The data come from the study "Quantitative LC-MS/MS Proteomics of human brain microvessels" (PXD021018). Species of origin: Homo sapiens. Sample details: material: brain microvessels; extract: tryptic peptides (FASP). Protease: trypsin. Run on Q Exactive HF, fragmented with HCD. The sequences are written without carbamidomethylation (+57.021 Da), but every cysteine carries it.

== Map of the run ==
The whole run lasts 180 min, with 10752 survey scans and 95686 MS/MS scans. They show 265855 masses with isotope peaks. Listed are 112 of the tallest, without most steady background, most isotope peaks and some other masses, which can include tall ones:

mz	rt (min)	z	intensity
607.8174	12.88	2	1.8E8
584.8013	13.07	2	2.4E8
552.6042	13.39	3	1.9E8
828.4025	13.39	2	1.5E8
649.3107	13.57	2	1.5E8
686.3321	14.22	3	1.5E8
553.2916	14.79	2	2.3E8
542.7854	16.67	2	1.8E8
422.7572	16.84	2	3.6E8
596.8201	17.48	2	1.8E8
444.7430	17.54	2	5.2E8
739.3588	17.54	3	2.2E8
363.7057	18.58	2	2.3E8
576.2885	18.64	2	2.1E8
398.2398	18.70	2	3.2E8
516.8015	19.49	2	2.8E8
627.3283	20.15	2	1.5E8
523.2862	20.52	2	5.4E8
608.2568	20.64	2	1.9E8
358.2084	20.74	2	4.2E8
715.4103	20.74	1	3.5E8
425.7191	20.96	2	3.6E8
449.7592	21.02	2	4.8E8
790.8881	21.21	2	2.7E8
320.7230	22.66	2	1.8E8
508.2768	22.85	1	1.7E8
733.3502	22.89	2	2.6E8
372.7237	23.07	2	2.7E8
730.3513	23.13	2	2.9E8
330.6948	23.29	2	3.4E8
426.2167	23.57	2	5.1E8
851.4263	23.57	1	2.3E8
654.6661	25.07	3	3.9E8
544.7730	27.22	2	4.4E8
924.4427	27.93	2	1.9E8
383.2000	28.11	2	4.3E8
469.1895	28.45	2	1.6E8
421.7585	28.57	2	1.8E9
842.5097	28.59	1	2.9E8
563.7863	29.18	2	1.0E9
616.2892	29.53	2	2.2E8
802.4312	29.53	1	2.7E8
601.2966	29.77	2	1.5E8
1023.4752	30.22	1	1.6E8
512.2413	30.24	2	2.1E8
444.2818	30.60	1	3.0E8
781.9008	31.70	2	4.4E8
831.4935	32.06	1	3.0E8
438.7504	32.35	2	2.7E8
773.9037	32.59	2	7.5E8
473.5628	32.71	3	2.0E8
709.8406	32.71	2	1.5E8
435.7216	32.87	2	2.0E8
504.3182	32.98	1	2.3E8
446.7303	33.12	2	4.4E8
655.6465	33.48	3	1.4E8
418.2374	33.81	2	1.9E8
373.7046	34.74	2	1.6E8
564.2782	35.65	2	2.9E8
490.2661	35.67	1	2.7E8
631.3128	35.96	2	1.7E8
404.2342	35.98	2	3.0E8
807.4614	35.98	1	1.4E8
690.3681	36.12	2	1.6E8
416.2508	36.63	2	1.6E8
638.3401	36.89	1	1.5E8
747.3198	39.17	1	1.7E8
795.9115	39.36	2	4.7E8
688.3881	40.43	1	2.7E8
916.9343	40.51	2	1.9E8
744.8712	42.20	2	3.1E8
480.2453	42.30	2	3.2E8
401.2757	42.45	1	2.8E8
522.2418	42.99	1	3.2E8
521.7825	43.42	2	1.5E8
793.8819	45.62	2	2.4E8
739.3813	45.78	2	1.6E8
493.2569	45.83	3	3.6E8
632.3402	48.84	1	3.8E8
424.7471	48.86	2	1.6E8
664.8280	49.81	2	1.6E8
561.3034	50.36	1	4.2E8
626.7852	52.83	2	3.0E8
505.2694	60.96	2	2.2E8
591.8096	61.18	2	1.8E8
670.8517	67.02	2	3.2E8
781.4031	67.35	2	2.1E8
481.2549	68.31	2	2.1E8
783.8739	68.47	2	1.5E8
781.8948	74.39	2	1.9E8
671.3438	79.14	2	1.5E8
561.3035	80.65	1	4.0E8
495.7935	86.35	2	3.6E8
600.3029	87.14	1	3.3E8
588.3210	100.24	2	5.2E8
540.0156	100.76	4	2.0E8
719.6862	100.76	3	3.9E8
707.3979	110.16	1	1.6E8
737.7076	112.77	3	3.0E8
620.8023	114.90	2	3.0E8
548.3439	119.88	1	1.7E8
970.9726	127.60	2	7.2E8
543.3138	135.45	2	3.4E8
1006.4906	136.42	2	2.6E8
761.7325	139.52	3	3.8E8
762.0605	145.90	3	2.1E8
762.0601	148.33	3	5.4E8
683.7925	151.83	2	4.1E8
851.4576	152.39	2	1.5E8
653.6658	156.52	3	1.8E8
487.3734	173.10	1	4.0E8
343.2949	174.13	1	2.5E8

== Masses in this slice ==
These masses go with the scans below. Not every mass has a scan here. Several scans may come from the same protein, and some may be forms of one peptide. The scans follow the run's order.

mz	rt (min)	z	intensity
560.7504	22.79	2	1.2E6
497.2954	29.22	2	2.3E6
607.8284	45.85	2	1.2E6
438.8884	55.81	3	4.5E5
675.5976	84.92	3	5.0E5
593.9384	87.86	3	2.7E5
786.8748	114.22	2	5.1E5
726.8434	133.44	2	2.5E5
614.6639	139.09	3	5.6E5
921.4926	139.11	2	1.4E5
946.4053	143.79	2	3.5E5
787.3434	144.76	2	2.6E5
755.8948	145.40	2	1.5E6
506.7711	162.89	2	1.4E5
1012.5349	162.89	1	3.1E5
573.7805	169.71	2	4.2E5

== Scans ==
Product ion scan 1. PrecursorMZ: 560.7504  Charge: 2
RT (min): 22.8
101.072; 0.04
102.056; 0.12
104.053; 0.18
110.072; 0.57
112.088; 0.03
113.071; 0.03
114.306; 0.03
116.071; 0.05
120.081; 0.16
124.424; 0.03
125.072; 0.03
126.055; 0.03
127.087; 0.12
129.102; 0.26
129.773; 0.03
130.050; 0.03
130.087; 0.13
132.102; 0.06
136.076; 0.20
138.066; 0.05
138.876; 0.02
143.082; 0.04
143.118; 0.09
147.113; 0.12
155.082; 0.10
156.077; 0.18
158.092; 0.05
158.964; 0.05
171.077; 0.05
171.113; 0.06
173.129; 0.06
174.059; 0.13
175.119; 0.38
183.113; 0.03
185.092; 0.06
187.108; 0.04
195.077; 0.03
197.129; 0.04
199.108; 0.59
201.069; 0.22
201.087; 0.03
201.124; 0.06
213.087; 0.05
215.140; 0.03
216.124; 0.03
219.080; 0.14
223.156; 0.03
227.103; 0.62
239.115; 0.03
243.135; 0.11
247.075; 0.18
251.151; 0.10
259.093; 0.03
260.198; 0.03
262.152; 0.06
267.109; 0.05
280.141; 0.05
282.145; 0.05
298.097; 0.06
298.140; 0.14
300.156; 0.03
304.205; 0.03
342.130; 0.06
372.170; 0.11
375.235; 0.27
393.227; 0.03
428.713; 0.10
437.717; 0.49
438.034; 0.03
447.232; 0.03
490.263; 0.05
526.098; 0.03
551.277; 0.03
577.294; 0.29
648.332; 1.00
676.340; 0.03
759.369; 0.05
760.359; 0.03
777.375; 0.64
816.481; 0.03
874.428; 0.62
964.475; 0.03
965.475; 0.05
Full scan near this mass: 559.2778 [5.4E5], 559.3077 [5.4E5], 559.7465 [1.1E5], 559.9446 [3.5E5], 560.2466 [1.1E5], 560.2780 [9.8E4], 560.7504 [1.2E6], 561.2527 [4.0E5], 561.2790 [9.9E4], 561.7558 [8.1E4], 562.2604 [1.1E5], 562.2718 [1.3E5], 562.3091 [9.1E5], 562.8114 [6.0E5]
Ranking: {"MDPEASDLSR": "almost certain"}
Peak annotations: 102.056 [Imm-E] | 104.053 [Imm-M] | 112.088 [Imm-R-NH3] | 158.092 [y1-NH3] | 173.129 [internal-LS-CO] | 175.119 [y1] | 183.113 [internal-LS-H2O] | 185.092 [internal-DP-CO] | 199.108 [internal-PE-CO] | 201.087 [internal-EA] | 201.124 [internal-LS] | 213.087 [internal-DP] | 219.080 [a2] | 227.103 [internal-PE] | 247.075 [b2] | 262.152 [y2] | 298.140 [internal-PEA] | 342.130 [internal-DPE] | 375.235 [y3] | 428.713 [y8-H2O++] | 437.717 [y8++] | 490.263 [y4] | 577.294 [y5] | 648.332 [y6] | 759.369 [y7-H2O] | 777.375 [y7] | 874.428 [y8]

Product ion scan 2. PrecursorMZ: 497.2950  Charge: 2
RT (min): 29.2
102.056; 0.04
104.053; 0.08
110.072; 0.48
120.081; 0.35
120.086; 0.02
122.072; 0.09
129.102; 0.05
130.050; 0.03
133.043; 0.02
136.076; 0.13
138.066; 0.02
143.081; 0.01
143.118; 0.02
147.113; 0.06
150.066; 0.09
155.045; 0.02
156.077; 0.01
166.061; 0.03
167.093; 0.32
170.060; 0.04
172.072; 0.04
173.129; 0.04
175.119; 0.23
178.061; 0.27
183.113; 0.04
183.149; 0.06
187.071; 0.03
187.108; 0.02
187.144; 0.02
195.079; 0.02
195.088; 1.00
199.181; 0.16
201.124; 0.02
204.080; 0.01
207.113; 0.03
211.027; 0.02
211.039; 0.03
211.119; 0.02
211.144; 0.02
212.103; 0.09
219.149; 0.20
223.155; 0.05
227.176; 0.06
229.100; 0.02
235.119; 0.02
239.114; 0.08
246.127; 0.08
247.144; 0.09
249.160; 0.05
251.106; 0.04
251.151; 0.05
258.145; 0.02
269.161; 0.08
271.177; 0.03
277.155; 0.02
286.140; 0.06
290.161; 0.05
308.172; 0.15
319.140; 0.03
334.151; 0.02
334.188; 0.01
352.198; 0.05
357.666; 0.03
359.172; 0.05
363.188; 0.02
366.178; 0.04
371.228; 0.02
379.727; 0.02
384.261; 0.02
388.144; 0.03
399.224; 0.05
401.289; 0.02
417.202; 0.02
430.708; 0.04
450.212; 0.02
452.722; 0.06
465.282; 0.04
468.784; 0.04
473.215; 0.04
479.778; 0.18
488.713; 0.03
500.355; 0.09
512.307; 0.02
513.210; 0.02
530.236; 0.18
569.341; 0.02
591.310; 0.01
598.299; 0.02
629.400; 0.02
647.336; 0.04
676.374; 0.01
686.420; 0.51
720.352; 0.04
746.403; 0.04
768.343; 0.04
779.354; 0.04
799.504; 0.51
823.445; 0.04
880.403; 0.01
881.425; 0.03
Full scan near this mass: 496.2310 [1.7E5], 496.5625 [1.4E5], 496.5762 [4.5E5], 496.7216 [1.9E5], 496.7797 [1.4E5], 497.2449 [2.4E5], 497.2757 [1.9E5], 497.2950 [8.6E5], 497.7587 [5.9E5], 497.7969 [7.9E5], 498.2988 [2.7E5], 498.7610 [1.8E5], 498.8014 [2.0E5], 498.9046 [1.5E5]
Ranking: {"GHLGEVLIR": "almost certain"}
Peak annotations: 102.056 [Imm-E] | 110.072 [Imm-H] | 167.093 [a2] | 175.119 [y1] | 187.071 [internal-GE] | 195.088 [b2] | 199.181 [internal-LI-CO] | 223.155 [internal-HL-CO] | 227.176 [internal-LI] | 251.151 [internal-HL] | 271.177 [y2-NH3] | 286.140 [internal-GEV] | 290.161 [b3-H2O] | 308.172 [b3] | 384.261 [y3-NH3] | 399.224 [internal-LGEV] | 401.289 [y3] | 468.784 [y8++] | 500.355 [y4] | 629.400 [y5] | 686.420 [y6] | 799.504 [y7]

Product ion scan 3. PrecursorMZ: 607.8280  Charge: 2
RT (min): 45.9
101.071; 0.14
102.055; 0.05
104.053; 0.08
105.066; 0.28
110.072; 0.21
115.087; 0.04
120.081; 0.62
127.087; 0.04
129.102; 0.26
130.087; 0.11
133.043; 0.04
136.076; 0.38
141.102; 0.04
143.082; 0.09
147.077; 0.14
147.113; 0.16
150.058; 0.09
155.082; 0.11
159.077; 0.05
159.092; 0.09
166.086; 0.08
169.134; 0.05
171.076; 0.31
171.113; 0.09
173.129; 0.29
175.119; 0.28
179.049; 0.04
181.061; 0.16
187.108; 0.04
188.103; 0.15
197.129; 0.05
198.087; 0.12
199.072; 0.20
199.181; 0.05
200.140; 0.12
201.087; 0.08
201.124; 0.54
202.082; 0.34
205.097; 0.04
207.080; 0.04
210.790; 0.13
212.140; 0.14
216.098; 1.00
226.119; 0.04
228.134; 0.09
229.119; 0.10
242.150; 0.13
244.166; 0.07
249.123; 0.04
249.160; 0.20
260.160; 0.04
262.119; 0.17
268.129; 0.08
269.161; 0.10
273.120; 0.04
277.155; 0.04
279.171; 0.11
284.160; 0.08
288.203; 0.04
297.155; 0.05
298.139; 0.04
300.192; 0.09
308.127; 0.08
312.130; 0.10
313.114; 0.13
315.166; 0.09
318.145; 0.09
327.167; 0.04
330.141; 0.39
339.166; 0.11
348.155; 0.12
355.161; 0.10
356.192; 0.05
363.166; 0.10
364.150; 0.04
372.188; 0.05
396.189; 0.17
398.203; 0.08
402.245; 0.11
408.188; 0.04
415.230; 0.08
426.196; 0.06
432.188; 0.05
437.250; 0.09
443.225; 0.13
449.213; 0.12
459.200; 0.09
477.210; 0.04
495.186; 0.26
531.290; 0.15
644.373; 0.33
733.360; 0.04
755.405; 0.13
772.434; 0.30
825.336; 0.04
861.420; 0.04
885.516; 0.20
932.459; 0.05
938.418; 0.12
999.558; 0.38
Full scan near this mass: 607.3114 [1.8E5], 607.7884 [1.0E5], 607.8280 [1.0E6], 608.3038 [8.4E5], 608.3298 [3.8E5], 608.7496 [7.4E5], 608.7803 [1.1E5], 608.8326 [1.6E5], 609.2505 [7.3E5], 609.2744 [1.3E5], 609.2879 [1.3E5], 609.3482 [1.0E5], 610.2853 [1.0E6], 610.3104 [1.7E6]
Ranking: {"SQNLQLENLR": "almost certain"}
Peak annotations: 101.071 [Imm-Q] | 102.055 [Imm-E] | 175.119 [y1] | 188.103 [a2] | 198.087 [b2-H2O] | 199.072 [b2-NH3] | 216.098 [b2] | 288.203 [y2] | 312.130 [b3-H2O] | 313.114 [b3-NH3] | 330.141 [b3] | 356.192 [internal-QNL] | 402.245 [y3] | 415.230 [a4] | 426.196 [b4-NH3] | 443.225 [b4] | 531.290 [y4] | 644.373 [y5] | 755.405 [y6-NH3] | 772.434 [y6] | 885.516 [y7] | 999.558 [y8]

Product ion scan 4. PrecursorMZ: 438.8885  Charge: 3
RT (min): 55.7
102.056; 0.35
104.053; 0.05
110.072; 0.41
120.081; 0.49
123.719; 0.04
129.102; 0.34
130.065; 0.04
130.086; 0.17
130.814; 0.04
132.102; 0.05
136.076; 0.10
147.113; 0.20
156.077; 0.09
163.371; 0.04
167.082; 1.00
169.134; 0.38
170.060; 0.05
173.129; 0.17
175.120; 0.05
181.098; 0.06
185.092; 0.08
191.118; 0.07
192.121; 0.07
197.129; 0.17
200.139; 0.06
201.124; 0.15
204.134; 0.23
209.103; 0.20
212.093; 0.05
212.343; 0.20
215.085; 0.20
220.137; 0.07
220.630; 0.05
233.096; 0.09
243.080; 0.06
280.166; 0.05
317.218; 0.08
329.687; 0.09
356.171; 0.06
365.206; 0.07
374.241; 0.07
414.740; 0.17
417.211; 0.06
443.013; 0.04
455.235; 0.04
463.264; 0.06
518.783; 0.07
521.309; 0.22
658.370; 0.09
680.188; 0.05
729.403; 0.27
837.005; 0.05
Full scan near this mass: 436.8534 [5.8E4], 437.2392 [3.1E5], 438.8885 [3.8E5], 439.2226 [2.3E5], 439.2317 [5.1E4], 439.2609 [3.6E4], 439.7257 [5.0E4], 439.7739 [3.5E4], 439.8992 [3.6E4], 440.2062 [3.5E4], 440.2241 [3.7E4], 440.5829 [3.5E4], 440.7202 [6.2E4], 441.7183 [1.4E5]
Ranking: {"EMEPVAHFGLGK": "almost certain"}
Peak annotations: 102.056 [a1] | 104.053 [Imm-M] | 110.072 [Imm-H] | 120.081 [Imm-F] | 129.102 [y1-H2O] | 130.086 [y1-NH3] | 147.113 [y1] | 169.134 [internal-PV-CO] | 197.129 [internal-PV] | 204.134 [y2] | 209.103 [internal-AH] | 233.096 [a2] | 243.080 [b2-H2O] | 317.218 [y3] | 329.687 [y6++] | 356.171 [internal-AHF] | 365.206 [y7++] | 374.241 [y4] | 414.740 [y8++] | 463.264 [y9++] | 518.783 [y10-H2O++] | 521.309 [y5] | 658.370 [y6] | 729.403 [y7]

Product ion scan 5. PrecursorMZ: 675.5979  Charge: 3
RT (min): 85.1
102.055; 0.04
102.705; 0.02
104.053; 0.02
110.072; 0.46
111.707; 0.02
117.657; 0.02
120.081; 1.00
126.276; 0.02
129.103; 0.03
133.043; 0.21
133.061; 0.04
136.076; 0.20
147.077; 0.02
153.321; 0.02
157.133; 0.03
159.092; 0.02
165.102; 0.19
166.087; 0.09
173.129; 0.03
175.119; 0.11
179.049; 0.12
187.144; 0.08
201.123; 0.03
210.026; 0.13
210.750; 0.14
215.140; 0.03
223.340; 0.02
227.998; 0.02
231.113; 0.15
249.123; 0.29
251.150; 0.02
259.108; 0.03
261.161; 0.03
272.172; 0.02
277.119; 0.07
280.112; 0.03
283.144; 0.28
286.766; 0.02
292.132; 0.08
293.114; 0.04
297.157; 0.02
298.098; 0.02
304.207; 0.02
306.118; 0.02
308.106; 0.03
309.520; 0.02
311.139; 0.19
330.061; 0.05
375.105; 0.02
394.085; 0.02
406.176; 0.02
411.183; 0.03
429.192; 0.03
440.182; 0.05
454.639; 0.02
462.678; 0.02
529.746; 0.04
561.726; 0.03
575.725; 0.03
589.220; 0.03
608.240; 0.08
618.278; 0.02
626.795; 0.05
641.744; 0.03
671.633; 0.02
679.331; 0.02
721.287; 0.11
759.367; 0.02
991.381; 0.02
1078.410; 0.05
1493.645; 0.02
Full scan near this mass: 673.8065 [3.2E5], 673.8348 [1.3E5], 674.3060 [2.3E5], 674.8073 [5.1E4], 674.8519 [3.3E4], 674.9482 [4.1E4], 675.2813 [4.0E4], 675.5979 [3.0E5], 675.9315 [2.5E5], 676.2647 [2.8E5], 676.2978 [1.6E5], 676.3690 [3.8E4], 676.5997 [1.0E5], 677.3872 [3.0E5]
Ranking: {"EFFCPEHSECICHIC": "almost certain"}
Peak annotations: 102.055 [a1] | 110.072 [Imm-H] | 120.081 [Imm-F] | 133.043 [Imm-C(cam)] | 179.049 [y1] | 249.123 [a2] | 251.150 [internal-HI] | 259.108 [b2-H2O] | 277.119 [b2] | 280.112 [internal-FC-CO] | 292.132 [y2] | 298.098 [internal-CH] | 308.106 [internal-FC] | 406.176 [b3-H2O] | 411.183 [y3-H2O] | 429.192 [y3] | 589.220 [y4] | 608.240 [y9++] | 721.287 [y11++] | 991.381 [y7] | 1078.410 [y8]

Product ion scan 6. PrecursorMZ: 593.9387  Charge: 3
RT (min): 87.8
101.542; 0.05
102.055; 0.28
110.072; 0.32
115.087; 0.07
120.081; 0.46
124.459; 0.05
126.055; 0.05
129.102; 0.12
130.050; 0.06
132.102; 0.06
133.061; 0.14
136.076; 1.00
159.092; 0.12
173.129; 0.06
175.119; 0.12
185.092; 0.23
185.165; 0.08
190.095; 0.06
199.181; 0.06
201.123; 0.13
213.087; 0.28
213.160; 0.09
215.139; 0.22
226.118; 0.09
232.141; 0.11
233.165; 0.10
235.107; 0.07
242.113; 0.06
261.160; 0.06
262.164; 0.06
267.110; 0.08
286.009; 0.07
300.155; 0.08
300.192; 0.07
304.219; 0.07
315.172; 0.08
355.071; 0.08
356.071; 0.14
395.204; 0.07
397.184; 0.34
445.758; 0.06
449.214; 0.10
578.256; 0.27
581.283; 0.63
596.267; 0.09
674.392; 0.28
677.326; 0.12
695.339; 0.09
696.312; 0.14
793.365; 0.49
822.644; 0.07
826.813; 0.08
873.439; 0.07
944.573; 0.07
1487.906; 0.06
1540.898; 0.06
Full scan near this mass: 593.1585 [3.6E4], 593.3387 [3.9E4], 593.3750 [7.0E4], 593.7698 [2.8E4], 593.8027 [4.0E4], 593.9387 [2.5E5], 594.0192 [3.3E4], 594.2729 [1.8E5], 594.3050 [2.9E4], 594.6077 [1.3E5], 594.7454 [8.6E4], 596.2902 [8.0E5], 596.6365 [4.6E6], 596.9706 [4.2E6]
Ranking: {"ESLHEVYEPDWYGR": "almost certain"}
Peak annotations: 102.055 [a1] | 110.072 [Imm-H] | 136.076 [Imm-Y] | 159.092 [Imm-W] | 173.129 [internal-SL-CO] | 175.119 [y1] | 185.092 [internal-PD-CO] | 201.123 [internal-SL] | 213.087 [internal-PD] | 232.141 [y2] | 267.110 [internal-HE] | 395.204 [y3] | 397.184 [y6++] | 449.214 [b4-H2O] | 578.256 [b5-H2O] | 581.283 [y4] | 596.267 [b5] | 677.326 [b6-H2O] | 695.339 [b6] | 696.312 [y5] | 793.365 [y6]

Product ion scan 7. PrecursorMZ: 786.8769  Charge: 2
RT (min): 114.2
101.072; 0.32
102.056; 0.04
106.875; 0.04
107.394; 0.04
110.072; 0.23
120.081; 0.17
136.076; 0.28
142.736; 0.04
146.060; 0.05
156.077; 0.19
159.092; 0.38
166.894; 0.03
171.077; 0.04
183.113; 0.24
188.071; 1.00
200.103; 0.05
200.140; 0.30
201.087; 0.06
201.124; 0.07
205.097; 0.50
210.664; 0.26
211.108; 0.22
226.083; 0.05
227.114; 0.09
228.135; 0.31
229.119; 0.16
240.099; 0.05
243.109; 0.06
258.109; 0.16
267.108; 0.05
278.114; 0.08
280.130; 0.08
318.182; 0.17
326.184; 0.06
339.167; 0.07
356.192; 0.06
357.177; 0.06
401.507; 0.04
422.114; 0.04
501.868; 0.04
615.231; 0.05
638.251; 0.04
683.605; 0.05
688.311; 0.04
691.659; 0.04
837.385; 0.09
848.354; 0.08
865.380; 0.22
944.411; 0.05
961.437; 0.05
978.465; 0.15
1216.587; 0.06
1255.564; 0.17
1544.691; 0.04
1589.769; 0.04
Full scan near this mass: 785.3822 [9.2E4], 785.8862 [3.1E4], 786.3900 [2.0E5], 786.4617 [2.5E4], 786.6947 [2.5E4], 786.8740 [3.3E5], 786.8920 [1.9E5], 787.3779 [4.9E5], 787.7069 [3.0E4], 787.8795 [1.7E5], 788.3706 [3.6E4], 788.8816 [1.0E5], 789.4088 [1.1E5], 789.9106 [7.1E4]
Ranking: {"LNQENEHIYNLW": "almost certain"}
Peak annotations: 101.072 [Imm-Q] | 102.056 [Imm-E] | 110.072 [Imm-H] | 136.076 [Imm-Y] | 159.092 [Imm-W] | 200.140 [a2] | 205.097 [y1] | 211.108 [b2-NH3] | 228.135 [b2] | 240.099 [internal-QE-H2O] | 243.109 [internal-NQ] | 258.109 [internal-QE] | 267.108 [internal-EH] | 278.114 [internal-YN] | 318.182 [y2] | 339.167 [b3-NH3] | 356.192 [b3] | 837.385 [a7] | 848.354 [b7-NH3] | 865.380 [b7] | 961.437 [b8-NH3] | 978.465 [b8] | 1255.564 [b10]

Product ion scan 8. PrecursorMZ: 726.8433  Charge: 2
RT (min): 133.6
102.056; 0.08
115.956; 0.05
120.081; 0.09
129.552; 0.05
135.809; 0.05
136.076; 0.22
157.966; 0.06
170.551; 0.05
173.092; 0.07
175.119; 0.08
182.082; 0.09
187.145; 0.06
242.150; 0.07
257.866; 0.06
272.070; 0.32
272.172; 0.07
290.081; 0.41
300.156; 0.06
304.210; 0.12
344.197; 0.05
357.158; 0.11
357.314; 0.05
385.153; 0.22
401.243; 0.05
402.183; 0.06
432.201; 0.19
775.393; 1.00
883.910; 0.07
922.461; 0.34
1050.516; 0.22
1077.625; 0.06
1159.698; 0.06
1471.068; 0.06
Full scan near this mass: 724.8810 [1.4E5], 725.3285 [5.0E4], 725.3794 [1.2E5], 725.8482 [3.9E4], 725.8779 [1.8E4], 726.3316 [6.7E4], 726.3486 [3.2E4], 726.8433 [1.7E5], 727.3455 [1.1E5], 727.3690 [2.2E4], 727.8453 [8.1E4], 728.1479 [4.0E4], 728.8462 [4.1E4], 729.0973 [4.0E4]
Ranking: {"ECIQFPFVCPR": "almost certain"}
Peak annotations: 102.056 [a1] | 120.081 [Imm-F] | 175.119 [y1] | 242.150 [internal-IQ] | 272.070 [b2-H2O] | 272.172 [y2] | 290.081 [b2] | 344.197 [internal-PFV] | 357.158 [internal-VCP] | 385.153 [b3-H2O] | 402.183 [internal-CIQ] | 432.201 [y3] | 775.393 [y6] | 922.461 [y7] | 1050.516 [y8]

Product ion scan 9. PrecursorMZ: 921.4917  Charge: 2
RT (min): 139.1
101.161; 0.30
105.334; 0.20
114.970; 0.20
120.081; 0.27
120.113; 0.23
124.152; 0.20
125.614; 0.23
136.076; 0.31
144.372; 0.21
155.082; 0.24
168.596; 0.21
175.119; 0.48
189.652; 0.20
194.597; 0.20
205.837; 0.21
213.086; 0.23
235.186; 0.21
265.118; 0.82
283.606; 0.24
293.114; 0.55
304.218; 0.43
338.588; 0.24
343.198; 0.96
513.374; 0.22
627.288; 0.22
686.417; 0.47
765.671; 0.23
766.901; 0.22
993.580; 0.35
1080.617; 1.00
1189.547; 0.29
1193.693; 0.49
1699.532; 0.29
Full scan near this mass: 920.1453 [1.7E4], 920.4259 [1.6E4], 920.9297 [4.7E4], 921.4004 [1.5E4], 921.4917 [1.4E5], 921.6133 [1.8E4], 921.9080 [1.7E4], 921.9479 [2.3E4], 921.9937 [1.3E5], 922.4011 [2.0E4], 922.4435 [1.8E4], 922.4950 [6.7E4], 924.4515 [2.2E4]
Ranking: {"EYIDGALSGHLGEVLIR": "highly likely"}
Peak annotations: 136.076 [Imm-Y] | 175.119 [y1] | 265.118 [a2] | 293.114 [b2] | 686.417 [y6] | 993.580 [y9] | 1080.617 [y10] | 1193.693 [y11]

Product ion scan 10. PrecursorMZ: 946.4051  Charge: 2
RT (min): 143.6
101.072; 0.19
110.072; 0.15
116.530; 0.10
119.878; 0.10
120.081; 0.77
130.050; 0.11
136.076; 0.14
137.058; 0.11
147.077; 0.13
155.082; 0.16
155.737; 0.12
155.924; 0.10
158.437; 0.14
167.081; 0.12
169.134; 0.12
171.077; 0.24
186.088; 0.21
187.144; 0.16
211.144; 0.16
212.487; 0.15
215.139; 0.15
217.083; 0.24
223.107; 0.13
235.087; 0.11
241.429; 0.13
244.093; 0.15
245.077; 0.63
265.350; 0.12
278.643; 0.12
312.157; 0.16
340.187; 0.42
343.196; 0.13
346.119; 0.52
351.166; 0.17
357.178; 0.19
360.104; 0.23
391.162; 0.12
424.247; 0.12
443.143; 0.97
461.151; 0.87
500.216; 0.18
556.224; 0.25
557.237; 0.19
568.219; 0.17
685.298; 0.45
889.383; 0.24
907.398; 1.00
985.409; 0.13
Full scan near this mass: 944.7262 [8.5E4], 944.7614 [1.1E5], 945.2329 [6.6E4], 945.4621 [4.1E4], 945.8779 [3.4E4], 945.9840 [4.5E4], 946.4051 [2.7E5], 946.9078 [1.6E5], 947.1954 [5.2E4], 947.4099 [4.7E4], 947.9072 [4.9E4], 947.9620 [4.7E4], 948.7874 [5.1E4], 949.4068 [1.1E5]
Ranking: {"DEDTLQDPAPLECGQGF": "highly likely"}
Peak annotations: 101.072 [Imm-Q] | 120.081 [Imm-F] | 186.088 [internal-GQ] | 187.144 [internal-TL-CO] | 211.144 [internal-PL] | 215.139 [internal-TL] | 217.083 [a2] | 223.107 [y2] | 244.093 [internal-QD] | 245.077 [b2] | 340.187 [internal-PLE] | 343.196 [internal-TLQ] | 346.119 [internal-CGQ] | 351.166 [y3] | 357.178 [internal-LQD] | 360.104 [b3] | 391.162 [y4-NH3] | 443.143 [b4-H2O] | 461.151 [b4] | 500.216 [internal-PLEC] | 556.224 [b5-H2O] | 557.237 [internal-PLECG] | 568.219 [y5] | 685.298 [internal-PLECGQ] | 889.383 [y8-H2O] | 907.398 [y8] | 985.409 [b9]

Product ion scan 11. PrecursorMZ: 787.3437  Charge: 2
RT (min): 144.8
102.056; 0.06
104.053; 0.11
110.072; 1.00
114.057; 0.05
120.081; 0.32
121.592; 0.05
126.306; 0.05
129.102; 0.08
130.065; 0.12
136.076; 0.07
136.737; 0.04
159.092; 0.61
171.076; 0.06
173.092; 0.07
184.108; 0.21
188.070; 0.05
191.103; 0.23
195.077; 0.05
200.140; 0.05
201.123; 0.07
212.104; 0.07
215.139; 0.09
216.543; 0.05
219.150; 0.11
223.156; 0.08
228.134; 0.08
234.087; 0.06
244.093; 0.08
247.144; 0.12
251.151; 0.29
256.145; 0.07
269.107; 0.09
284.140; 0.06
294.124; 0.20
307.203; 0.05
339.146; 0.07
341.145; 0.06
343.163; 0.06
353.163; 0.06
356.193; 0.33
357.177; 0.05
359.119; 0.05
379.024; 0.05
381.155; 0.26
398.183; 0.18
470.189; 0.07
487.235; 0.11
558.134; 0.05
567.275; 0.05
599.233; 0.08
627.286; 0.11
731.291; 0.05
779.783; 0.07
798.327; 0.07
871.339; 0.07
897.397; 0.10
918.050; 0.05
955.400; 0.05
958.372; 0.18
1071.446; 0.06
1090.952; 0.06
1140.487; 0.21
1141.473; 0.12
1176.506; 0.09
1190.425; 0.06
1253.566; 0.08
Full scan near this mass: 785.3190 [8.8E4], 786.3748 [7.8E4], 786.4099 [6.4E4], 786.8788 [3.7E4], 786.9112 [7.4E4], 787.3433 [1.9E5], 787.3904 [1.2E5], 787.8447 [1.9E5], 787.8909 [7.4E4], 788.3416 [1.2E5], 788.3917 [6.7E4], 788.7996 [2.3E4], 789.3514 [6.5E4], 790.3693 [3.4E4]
Ranking: {"NPWSMDENLMHIS": "more likely than not"}
Peak annotations: 102.056 [Imm-E] | 104.053 [Imm-M] | 110.072 [Imm-H] | 159.092 [Imm-W] | 184.108 [a2] | 195.077 [b2-NH3] | 200.140 [internal-NL-CO] | 201.123 [y2-H2O] | 212.104 [b2] | 223.156 [internal-HI-CO] | 228.134 [internal-NL] | 244.093 [internal-EN] | 251.151 [internal-HI] | 256.145 [internal-PW-CO] | 269.107 [internal-MH] | 284.140 [internal-PW] | 356.193 [y3] | 357.177 [internal-ENL] | 359.119 [internal-DEN] | 381.155 [b3-NH3] | 398.183 [b3] | 487.235 [y4] | 599.233 [b5-NH3] | 731.291 [b6] | 1176.506 [y10]

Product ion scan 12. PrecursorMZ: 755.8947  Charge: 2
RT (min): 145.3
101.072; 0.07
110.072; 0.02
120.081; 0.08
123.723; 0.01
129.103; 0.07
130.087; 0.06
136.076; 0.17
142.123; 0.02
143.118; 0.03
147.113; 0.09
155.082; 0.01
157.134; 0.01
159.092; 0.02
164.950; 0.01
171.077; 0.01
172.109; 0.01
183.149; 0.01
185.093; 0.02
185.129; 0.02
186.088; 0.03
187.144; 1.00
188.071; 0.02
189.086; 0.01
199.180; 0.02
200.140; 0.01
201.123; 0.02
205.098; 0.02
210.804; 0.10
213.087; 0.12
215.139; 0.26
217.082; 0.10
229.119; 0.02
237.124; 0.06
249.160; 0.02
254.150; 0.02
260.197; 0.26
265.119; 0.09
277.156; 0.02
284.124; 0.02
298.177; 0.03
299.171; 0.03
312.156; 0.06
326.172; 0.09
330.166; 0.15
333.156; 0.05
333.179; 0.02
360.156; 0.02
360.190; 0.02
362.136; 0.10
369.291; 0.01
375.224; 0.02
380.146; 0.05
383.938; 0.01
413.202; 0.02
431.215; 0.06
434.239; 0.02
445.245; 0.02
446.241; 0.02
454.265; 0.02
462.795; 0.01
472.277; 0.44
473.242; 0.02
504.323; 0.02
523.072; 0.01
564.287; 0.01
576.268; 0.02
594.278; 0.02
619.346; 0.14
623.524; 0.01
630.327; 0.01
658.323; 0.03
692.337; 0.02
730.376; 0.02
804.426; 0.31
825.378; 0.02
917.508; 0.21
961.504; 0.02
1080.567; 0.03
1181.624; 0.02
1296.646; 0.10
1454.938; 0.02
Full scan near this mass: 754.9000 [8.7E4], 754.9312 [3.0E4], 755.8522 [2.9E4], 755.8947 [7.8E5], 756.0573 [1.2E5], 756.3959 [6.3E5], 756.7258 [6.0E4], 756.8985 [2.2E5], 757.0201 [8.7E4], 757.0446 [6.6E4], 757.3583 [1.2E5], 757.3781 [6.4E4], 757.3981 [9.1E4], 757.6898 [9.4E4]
Ranking: {"TLDTYLGQFPDIK": "almost certain"}
Peak annotations: 101.072 [Imm-Q] | 120.081 [Imm-F] | 129.103 [y1-H2O] | 130.087 [y1-NH3] | 136.076 [Imm-Y] | 147.113 [y1] | 185.093 [internal-PD-CO] | 186.088 [internal-GQ] | 187.144 [a2] | 189.086 [internal-DT-CO] | 201.123 [internal-LD-CO] | 213.087 [internal-PD] | 215.139 [b2] | 217.082 [internal-DT] | 229.119 [internal-LD] | 237.124 [internal-TY-CO] | 249.160 [internal-YL-CO] | 260.197 [y2] | 265.119 [internal-TY] | 277.156 [internal-YL] | 299.171 [internal-LGQ] | 312.156 [b3-H2O] | 326.172 [internal-PDI] | 330.166 [b3] | 333.156 [internal-GQF] | 360.156 [internal-FPD] | 362.136 [internal-DTY-H2O] | 375.224 [y3] | 380.146 [internal-DTY] | 413.202 [b4-H2O] | 431.215 [b4] | 446.241 [internal-LGQF] | 454.265 [y4-H2O] | 472.277 [y4] | 473.242 [internal-FPDI] | 576.268 [b5-H2O] | 594.278 [b5] | 619.346 [y5] | 730.376 [y6-NH3] | 804.426 [y7] | 917.508 [y8] | 1080.567 [y9] | 1181.624 [y10] | 1296.646 [y11]

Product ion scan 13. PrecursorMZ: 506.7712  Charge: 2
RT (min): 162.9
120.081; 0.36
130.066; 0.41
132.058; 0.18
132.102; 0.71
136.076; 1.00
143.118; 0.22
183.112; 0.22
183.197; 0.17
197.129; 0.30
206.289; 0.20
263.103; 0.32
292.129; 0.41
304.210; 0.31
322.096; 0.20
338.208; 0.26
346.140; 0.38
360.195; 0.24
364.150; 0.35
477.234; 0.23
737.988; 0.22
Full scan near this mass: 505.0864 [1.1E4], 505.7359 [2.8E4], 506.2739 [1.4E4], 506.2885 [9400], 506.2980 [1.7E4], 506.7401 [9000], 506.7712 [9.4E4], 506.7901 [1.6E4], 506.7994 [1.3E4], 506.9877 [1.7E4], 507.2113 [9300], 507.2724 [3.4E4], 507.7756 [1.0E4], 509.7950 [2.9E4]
Ranking: {"FDTIYQIL": "almost certain"}
Peak annotations: 120.081 [Imm-F] | 132.102 [y1] | 136.076 [Imm-Y] | 263.103 [b2] | 292.129 [internal-YQ] | 346.140 [b3-H2O] | 364.150 [b3] | 477.234 [b4]

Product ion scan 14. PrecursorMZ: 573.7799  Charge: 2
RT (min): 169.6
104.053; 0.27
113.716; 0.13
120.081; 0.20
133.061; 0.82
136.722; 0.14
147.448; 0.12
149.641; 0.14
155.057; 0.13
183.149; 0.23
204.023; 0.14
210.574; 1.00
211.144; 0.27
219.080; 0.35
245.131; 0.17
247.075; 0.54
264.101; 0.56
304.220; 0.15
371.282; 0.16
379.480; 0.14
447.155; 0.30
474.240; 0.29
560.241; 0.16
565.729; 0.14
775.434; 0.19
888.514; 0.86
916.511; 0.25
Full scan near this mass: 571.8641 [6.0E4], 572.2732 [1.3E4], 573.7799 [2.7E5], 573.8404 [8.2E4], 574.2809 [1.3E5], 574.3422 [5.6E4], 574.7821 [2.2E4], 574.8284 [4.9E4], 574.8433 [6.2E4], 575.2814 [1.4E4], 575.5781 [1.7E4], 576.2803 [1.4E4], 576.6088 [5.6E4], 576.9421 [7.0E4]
Ranking: {"DMEALLPLMN": "almost certain"}
Peak annotations: 104.053 [Imm-M] | 133.061 [y1] | 183.149 [internal-LP-CO] | 211.144 [internal-LP] | 219.080 [a2] | 245.131 [internal-LM] | 247.075 [b2] | 264.101 [y2] | 447.155 [b4] | 474.240 [y4] | 560.241 [b5]

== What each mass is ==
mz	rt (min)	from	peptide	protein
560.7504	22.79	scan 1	MDPEASDLSR	CRTAC1
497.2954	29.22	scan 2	GHLGEVLIR	SNRPF
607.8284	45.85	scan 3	SQNLQLENLR	CD74
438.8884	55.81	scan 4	EMEPVAHFGLGK	CRTAC1
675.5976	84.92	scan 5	EFFCPEHSECICHIC	TRIM25
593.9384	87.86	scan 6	ESLHEVYEPDWYGR	AMPH
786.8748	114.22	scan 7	LNQENEHIYNLW	CCDC47
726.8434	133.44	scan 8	ECIQFPFVCPR	CRTAC1
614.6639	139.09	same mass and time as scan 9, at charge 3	EYIDGALSGHLGEVLIR	SNRPF
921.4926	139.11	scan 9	EYIDGALSGHLGEVLIR	SNRPF
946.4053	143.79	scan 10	DEDTLQDPAPLECGQGF	CRTAC1
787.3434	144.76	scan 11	NPWSMDENLMHIS (uncertain)	ASS1, if the peptide is right
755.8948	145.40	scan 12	TLDTYLGQFPDIK	AMPH
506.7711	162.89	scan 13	FDTIYQIL	TRIM25
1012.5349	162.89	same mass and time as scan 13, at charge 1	FDTIYQIL	TRIM25
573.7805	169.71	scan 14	DMEALLPLMN	CCDC47

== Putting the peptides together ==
- Scans 1, 4, 8 and 10: 4 peptides of Cartilage acidic protein 1 (CRTAC1, Q9NQ79). These scans cover residues 211-220, 486-497, 533-549 and 562-572 of its 661 residues.
- Scans 2 and 9: 2 peptides of Small nuclear ribonucleoprotein F (SNRPF, P62306). These scans cover residues 49-65 of its 86 residues.
- Scans 5 and 13: 2 peptides of E3 ubiquitin/ISG15 ligase TRIM25 (TRIM25, Q14258). These scans cover residues 165-179 and 274-281 of its 630 residues.
- Scans 6 and 12: 2 peptides of Amphiphysin (AMPH, P49418). These scans cover residues 79-92 and 120-132 of its 695 residues.
- Scans 7 and 14: 2 peptides of PAT complex subunit CCDC47 (CCDC47, Q96A33). These scans cover residues 197-208 and 375-384 of its 483 residues.